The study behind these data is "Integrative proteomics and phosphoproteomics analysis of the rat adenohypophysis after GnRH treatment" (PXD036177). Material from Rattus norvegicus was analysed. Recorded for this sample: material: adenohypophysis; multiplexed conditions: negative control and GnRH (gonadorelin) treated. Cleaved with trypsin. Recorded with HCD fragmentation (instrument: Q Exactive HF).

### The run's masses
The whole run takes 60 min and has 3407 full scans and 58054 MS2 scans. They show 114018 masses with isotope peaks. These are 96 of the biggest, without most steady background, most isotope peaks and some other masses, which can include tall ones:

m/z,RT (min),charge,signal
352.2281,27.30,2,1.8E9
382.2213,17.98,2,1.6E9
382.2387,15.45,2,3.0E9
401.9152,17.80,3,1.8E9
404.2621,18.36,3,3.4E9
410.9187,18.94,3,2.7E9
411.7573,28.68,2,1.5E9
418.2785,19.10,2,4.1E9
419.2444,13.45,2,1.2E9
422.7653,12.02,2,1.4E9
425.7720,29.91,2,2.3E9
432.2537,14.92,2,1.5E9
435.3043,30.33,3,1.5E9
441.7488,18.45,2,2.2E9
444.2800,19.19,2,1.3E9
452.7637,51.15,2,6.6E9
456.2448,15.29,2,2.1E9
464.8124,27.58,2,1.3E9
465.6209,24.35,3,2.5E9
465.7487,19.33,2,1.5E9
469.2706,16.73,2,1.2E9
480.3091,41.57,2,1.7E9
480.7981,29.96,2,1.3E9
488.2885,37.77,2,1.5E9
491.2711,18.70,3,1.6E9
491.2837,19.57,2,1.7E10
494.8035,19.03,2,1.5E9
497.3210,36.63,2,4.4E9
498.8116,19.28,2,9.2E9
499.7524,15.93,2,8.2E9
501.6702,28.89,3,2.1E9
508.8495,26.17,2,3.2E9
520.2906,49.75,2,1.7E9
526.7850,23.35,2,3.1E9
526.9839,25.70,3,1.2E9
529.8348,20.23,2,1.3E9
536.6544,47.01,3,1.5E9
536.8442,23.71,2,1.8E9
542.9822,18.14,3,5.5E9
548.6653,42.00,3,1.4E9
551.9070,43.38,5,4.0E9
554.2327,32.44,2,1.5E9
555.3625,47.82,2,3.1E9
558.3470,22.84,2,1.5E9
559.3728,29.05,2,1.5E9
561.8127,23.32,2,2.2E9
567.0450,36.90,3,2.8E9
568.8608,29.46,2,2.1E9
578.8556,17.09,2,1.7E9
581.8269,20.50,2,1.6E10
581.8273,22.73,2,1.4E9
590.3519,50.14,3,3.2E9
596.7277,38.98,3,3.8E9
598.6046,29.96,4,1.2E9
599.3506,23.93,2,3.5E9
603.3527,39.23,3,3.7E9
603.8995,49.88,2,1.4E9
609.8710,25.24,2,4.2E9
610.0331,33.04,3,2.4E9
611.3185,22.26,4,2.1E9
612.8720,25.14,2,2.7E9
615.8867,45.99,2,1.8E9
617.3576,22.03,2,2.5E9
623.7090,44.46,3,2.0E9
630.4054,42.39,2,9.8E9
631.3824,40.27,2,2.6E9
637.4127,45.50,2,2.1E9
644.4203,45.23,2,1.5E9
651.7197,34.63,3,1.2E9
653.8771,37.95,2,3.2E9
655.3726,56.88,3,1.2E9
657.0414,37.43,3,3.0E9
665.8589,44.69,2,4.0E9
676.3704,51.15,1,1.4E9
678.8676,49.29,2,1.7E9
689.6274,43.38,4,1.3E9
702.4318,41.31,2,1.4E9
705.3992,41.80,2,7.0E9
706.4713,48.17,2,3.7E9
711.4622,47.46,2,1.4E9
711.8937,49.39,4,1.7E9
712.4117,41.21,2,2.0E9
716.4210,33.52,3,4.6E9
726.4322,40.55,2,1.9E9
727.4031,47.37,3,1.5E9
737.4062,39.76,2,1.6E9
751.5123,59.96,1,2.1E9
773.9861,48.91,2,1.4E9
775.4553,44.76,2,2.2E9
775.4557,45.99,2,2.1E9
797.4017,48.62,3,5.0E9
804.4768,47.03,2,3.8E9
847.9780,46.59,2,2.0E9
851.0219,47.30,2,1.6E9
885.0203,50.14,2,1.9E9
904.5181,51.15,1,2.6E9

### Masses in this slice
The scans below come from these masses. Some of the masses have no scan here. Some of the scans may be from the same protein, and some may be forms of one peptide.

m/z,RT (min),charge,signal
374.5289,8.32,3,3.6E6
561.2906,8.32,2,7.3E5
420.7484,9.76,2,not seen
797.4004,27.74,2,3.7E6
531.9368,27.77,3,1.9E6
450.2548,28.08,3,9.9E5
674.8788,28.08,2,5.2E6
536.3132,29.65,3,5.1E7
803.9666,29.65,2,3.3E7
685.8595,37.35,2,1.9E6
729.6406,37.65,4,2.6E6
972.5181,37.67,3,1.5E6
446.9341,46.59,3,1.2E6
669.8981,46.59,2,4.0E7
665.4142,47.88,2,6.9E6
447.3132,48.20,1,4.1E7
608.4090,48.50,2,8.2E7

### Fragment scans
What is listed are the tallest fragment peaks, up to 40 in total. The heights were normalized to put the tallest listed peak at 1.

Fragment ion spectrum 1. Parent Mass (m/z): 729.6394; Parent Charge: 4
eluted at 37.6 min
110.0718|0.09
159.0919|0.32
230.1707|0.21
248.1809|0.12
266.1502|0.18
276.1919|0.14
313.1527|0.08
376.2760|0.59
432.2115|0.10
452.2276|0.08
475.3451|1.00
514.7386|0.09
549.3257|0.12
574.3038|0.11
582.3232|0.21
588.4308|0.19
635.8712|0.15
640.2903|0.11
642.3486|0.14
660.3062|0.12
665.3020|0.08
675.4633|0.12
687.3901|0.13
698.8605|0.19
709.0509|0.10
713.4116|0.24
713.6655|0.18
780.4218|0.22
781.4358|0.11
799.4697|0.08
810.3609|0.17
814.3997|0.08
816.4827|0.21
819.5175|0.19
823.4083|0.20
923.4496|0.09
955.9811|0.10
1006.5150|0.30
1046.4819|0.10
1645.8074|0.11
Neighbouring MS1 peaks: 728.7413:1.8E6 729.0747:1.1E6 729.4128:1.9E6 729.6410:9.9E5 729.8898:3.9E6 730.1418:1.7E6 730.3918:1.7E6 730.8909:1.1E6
Interpretation: [+229.1629]-HSQPTPEPQSPTEPPAWGSSIVK[+229.1629], probability 90%
What each peak is:
- 376.2760: y1
- 475.3451: y2
- 588.4308: y3
- 675.4633: y4
- 819.5175: y6
- 635.8712: y10^2
- 582.3232: b3
- 780.4218: b5
- 1006.5150: b7
- 1645.8074: b13
- 823.4083: b13^2
- 955.9811: b16^2
- 814.3997: b13-H2O^2
- 266.1502: internal PPA
- 313.1527: internal SQP
- 452.2276: internal PPAW
- 110.0718: Imm-H
- 159.0919: Imm-W
- 230.1707: cleaved tag

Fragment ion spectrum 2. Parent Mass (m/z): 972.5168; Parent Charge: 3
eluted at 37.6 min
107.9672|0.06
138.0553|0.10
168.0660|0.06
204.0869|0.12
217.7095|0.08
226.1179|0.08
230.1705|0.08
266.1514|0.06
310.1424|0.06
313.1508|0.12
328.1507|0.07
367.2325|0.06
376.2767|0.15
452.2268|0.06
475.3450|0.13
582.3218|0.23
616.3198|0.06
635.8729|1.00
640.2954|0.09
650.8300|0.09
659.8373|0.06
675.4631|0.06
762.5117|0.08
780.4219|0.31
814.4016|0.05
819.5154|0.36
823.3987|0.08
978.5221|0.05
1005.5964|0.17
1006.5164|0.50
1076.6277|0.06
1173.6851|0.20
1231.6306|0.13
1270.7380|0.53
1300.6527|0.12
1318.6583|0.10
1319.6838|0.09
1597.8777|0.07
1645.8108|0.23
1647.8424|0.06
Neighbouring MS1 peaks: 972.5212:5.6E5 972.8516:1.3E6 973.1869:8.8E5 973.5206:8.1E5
Same neutral mass as scan 1, at another charge and at about the same time. The peaks in common include that scan's b7, b13, b13^2, y1, y2, y4, y6 and y10^2.
Interpretation: [+229.1629]-HSQPTPEPQSPTEPPAWGSSIVK[+229.1629], probability 99%
What each peak is:
- 376.2767: y1
- 475.3450: y2
- 675.4631: y4
- 819.5154: y6
- 1005.5964: y7
- 1076.6277: y8
- 1173.6851: y9
- 1270.7380: y10
- 635.8729: y10^2
- 1597.8777: y13
- 367.2325: b1
- 582.3218: b3
- 780.4219: b5
- 1006.5164: b7
- 1231.6306: b9
- 616.3198: b9^2
- 1318.6583: b10
- 659.8373: b10^2
- 1645.8108: b13
- 823.3987: b13^2
- 1300.6527: b10-H2O
- 650.8300: b10-H2O^2
- 814.4016: b13-H2O^2
- 978.5221: a7
- 226.1179: internal QP
- 266.1514: internal PPA
- 310.1424: internal TPE-H2O
- 313.1508: internal SQP
- 328.1507: internal TPE
- 452.2268: internal PPAW
- 640.2954: internal PQSPTE
- 230.1705: cleaved tag

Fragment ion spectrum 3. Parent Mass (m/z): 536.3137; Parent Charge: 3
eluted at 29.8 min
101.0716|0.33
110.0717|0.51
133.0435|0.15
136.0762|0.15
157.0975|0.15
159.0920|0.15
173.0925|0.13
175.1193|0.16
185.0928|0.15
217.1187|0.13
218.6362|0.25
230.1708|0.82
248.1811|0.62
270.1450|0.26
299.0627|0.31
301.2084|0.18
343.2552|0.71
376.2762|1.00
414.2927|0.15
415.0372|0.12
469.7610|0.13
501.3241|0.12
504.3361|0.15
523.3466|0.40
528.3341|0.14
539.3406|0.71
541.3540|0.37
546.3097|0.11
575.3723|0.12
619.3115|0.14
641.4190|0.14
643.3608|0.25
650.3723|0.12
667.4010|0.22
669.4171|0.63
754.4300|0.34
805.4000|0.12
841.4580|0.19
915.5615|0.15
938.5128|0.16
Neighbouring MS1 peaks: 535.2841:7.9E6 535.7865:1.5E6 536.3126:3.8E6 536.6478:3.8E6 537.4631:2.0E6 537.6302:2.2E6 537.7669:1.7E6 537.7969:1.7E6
Interpretation: [+229.1629]-IPTQPSSQYK[+229.1629], probability 99%
What each peak is:
- 376.2762: y1
- 539.3406: y2
- 667.4010: y3
- 754.4300: y4
- 841.4580: y5
- 938.5128: y6
- 469.7610: y6^2
- 343.2552: b1
- 541.3540: b3
- 669.4171: b4
- 650.3723: y3-NH3
- 523.3466: b3-H2O
- 641.4190: a4
- 157.0975: internal PS-CO
- 185.0928: internal PS
- 101.0716: Imm-Q
- 136.0762: Imm-Y
- 230.1708: cleaved tag

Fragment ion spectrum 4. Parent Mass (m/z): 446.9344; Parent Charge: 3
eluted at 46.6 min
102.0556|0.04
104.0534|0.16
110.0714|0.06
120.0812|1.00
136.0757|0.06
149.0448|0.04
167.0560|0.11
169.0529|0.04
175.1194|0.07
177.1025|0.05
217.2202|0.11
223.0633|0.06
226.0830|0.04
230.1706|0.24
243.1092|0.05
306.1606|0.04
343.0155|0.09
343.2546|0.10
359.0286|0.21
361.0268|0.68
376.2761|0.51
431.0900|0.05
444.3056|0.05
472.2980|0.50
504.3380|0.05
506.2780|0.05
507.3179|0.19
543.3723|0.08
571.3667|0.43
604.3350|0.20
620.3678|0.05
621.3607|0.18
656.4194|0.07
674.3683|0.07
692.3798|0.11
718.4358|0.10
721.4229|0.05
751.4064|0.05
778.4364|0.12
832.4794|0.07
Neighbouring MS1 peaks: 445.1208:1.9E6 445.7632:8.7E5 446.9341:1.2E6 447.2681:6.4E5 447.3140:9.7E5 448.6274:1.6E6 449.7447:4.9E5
Interpretation: [+229.1629]-LEVFNMK[+229.1629], probability 99%
What each peak is:
- 376.2761: y1
- 507.3179: y2
- 621.3607: y3
- 343.2546: b1
- 472.2980: b2
- 571.3667: b3
- 718.4358: b4
- 832.4794: b5
- 604.3350: y3-NH3
- 751.4064: y4-NH3
- 444.3056: a2
- 543.3723: a3
- 102.0556: Imm-E
- 104.0534: Imm-M
- 120.0812: Imm-F
- 230.1706: cleaved tag

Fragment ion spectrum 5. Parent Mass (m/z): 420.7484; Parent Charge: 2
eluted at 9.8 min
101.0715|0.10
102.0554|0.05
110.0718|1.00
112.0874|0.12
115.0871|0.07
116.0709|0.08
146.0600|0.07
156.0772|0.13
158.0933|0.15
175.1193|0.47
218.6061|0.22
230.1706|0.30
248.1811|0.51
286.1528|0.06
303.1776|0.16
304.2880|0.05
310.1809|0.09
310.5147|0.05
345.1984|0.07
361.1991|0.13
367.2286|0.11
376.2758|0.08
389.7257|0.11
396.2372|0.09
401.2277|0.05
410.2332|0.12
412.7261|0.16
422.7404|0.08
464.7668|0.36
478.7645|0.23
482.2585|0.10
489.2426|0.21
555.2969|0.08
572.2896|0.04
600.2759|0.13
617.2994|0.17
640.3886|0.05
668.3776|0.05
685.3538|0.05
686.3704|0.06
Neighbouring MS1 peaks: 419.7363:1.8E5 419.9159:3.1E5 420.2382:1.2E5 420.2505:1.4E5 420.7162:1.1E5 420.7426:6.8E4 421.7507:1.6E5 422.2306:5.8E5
Interpretation: not identified

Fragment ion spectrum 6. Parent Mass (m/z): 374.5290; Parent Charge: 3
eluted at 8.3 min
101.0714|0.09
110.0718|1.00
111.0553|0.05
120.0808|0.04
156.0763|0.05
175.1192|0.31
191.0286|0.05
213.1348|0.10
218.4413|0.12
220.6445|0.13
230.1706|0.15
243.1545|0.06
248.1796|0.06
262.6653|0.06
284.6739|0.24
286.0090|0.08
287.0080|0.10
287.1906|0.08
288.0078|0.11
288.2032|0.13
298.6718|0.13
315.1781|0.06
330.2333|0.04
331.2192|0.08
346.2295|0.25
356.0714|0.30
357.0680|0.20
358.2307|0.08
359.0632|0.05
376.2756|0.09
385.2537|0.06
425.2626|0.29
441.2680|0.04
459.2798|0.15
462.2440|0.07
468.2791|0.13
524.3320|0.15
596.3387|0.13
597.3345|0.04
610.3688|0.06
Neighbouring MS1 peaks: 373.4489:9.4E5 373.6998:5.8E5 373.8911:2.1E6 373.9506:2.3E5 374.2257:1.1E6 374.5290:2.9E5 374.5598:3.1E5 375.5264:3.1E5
Interpretation: [+229.1629]-THQFM[+15.9949]GR, probability 90%
What each peak is:
- 175.1192: y1
- 331.2192: b1
- 468.2791: b2
- 596.3387: b3
- 298.6718: b3^2
- 315.1781: y3-CH4SO
- 101.0714: Imm-Q
- 110.0718: Imm-H
- 120.0808: Imm-F
- 230.1706: cleaved tag

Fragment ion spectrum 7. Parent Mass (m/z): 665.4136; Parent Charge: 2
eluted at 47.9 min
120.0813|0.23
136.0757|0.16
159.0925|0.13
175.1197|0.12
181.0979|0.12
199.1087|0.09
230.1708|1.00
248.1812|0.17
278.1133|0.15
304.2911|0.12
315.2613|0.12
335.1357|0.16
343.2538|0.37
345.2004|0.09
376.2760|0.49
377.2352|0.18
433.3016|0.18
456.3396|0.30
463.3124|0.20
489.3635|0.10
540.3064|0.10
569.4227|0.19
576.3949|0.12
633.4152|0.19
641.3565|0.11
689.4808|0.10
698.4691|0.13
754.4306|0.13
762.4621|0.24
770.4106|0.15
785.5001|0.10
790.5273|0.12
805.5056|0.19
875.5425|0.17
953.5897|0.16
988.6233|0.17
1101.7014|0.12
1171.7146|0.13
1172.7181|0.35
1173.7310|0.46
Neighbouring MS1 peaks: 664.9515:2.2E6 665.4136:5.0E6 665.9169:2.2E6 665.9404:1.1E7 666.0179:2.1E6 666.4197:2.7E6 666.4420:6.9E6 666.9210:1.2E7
Interpretation: [+229.1629]-FYTLLSK[+229.1629], probability 99%
What each peak is:
- 376.2760: y1
- 463.3124: y2
- 576.3949: y3
- 689.4808: y4
- 790.5273: y5
- 953.5897: y6
- 377.2352: b1
- 540.3064: b2
- 641.3565: b3
- 754.4306: b4
- 120.0813: Imm-F
- 136.0757: Imm-Y
- 230.1708: cleaved tag
Another precursor seems to contribute: [+229.1629]-LLIESLGK[+229.1629], charge 2, m/z 665.94; its peaks: y2 433.3016, b2 456.3396, b3 569.4227, y4 633.4152, b4 698.4691, y5 762.4621, b5 785.5001, y6 875.5425, y7 988.6233

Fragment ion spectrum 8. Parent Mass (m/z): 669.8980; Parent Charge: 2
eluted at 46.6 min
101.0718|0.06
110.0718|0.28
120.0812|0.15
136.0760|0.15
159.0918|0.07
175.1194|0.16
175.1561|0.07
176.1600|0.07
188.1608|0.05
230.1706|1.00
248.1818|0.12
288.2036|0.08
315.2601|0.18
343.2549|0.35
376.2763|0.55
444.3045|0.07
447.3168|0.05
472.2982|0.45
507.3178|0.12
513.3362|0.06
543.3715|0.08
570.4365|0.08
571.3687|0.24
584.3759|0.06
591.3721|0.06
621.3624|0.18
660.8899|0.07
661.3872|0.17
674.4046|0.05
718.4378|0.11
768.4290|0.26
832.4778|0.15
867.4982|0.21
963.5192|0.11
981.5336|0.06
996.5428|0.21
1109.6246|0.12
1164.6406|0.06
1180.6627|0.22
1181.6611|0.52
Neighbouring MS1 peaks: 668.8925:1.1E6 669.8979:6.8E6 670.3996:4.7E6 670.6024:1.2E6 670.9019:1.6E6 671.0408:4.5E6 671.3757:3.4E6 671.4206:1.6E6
Same neutral mass as scan 4, in a different charge state and at about the same time. The peaks in common include that scan's b1, b2, b3, b4, b5, y1, y2 and y3.
Interpretation: [+229.1629]-LEVFNMK[+229.1629], probability 99%
What each peak is:
- 376.2763: y1
- 507.3178: y2
- 621.3624: y3
- 768.4290: y4
- 867.4982: y5
- 996.5428: y6
- 343.2549: b1
- 472.2982: b2
- 571.3687: b3
- 718.4378: b4
- 832.4778: b5
- 963.5192: b6
- 315.2601: a1
- 444.3045: a2
- 543.3715: a3
- 660.8899: p-H2O^2
- 661.3872: p-NH3^2
- 120.0812: Imm-F
- 230.1706: cleaved tag

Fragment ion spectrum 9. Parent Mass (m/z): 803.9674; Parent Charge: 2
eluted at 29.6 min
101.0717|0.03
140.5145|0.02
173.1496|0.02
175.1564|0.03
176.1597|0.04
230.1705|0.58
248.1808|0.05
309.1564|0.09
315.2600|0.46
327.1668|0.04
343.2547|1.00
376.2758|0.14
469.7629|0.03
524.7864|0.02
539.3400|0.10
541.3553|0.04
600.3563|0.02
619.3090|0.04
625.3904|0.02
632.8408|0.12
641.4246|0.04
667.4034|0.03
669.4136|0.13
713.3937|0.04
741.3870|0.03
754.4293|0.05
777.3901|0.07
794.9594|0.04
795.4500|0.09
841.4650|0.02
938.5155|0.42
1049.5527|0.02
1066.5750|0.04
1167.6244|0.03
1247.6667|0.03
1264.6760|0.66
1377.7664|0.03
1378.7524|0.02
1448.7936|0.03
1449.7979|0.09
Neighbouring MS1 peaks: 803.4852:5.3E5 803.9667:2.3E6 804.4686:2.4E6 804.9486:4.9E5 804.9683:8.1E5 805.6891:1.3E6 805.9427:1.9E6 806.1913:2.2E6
The same neutral mass as scan 3, at another charge and at about the same time. Shared peaks include scan 3's b4, y1, y2, y3, y4, y5, y6 and y6^2.
Interpretation: [+229.1629]-IPTQPSSQYK[+229.1629], probability 99%
What each peak is:
- 376.2758: y1
- 539.3400: y2
- 667.4034: y3
- 754.4293: y4
- 841.4650: y5
- 938.5155: y6
- 469.7629: y6^2
- 1066.5750: y7
- 1167.6244: y8
- 1264.6760: y9
- 632.8408: y9^2
- 343.2547: b1
- 541.3553: b3
- 669.4136: b4
- 1049.5527: y7-NH3
- 524.7864: y7-H2O^2
- 315.2600: a1
- 794.9594: p-H2O^2
- 795.4500: p-NH3^2
- 309.1564: internal PTQ-H2O
- 327.1668: internal PTQ
- 101.0717: Imm-Q
- 230.1705: cleaved tag

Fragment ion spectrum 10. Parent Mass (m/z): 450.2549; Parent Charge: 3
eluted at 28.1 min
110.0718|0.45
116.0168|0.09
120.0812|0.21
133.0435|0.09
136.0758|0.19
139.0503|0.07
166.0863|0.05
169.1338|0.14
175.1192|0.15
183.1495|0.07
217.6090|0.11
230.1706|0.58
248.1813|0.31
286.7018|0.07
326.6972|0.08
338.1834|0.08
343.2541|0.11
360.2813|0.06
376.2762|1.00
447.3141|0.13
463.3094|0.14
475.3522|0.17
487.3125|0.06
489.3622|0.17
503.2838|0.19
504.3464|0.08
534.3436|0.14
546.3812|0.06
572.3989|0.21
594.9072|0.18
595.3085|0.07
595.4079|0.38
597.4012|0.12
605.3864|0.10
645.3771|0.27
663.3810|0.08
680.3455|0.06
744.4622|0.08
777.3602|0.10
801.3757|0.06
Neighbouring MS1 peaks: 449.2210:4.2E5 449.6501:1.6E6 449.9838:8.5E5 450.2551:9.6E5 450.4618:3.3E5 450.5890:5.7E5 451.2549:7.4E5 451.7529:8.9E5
Interpretation: [+229.1629]-LC[+57.0215]C[+57.0215]NPVK[+229.1629], probability 98%
What each peak is:
- 376.2762: y1
- 475.3522: y2
- 572.3989: y3
- 286.7018: y3^2
- 343.2541: b1
- 503.2838: b2
- 777.3602: b4
- 133.0435: Imm-C(cam)
- 230.1706: cleaved tag

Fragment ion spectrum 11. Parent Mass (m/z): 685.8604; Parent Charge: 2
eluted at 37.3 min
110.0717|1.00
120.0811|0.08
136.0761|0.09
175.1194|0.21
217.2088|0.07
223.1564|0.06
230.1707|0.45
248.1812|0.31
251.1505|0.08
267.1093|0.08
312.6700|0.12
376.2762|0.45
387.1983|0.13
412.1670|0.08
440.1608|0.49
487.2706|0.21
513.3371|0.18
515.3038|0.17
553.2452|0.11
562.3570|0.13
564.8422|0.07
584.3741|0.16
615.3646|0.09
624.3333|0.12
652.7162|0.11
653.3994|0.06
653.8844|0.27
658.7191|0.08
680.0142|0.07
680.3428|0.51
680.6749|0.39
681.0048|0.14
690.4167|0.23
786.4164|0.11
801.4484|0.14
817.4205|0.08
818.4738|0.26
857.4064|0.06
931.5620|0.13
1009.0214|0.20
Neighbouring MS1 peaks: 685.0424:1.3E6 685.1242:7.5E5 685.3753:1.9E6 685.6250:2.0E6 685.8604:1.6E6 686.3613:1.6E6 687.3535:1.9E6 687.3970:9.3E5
Interpretation: [+42.0106]-MEHIQGAWK[+229.1629], probability 99%
What each peak is:
- 376.2762: y1
- 562.3570: y2
- 690.4167: y4
- 818.4738: y5
- 931.5620: y6
- 440.1608: b3
- 553.2452: b4
- 801.4484: y5-NH3
- 412.1670: a3
- 110.0717: Imm-H
- 230.1707: cleaved tag

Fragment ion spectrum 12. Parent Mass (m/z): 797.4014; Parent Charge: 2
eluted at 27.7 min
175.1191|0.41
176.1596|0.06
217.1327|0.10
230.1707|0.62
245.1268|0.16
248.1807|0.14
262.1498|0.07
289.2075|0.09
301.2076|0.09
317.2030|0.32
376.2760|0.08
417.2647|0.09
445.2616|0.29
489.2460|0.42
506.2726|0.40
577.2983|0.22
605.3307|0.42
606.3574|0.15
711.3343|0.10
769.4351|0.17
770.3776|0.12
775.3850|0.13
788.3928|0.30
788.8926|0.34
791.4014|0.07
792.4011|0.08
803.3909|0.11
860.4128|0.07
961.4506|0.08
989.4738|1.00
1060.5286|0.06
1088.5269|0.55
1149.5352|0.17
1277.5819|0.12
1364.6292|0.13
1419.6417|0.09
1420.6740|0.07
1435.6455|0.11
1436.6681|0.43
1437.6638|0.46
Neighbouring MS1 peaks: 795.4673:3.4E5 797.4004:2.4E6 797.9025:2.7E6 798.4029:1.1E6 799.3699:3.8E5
Interpretation: [+229.1629]-SQC[+57.0215]PTGEVPFSR, probability 99%
What each peak is:
- 175.1191: y1
- 262.1498: y2
- 506.2726: y4
- 605.3307: y5
- 791.4014: y7
- 1149.5352: y10
- 1277.5819: y11
- 317.2030: b1
- 445.2616: b2
- 803.3909: b5
- 860.4128: b6
- 1088.5269: b8
- 245.1268: y2-NH3
- 489.2460: y4-NH3
- 289.2075: a1
- 417.2647: a2
- 577.2983: a3
- 1060.5286: a8
- 788.3928: p-H2O^2
- 788.8926: p-NH3^2
- 230.1707: cleaved tag

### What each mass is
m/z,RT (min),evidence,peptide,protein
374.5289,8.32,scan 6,[+229.1629]-THQFM[+15.9949]GR,Atp1b2
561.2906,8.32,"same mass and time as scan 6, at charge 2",[+229.1629]-THQFM[+15.9949]GR,Atp1b2
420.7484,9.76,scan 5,unknown,-
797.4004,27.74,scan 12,[+229.1629]-SQC[+57.0215]PTGEVPFSR,Dennd4c
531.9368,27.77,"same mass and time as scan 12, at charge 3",[+229.1629]-SQC[+57.0215]PTGEVPFSR,Dennd4c
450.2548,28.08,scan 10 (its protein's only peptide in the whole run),[+229.1629]-LC[+57.0215]C[+57.0215]NPVK[+229.1629],Sirt1 (rests on one peptide)
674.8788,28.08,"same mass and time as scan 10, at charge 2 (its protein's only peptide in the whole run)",[+229.1629]-LC[+57.0215]C[+57.0215]NPVK[+229.1629],Sirt1 (rests on one peptide)
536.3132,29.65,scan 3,[+229.1629]-IPTQPSSQYK[+229.1629],Gorasp1
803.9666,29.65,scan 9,[+229.1629]-IPTQPSSQYK[+229.1629],Gorasp1
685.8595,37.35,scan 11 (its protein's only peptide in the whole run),[+42.0106]-MEHIQGAWK[+229.1629],Raf1 (rests on one peptide)
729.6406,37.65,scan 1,[+229.1629]-HSQPTPEPQSPTEPPAWGSSIVK[+229.1629],Dennd4c
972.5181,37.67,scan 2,[+229.1629]-HSQPTPEPQSPTEPPAWGSSIVK[+229.1629],Dennd4c
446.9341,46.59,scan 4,[+229.1629]-LEVFNMK[+229.1629],Gorasp1
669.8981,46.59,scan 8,[+229.1629]-LEVFNMK[+229.1629],Gorasp1
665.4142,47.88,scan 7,[+229.1629]-FYTLLSK[+229.1629],Dennd4c
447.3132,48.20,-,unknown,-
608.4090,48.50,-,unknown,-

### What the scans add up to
- Scans 1, 2, 7 and 12: 3 peptides of DENN domain containing 4C (Dennd4c, A0ABK0L1E9). These scans cover residues 615-621, 1012-1034 and 1488-1499 of its 1951 residues.
- Scans 3, 4, 8 and 9: 2 peptides of Golgi reassembly-stacking protein 1 (Gorasp1, O35254). These scans cover residues 68-74 and 201-210 of its 451 residues.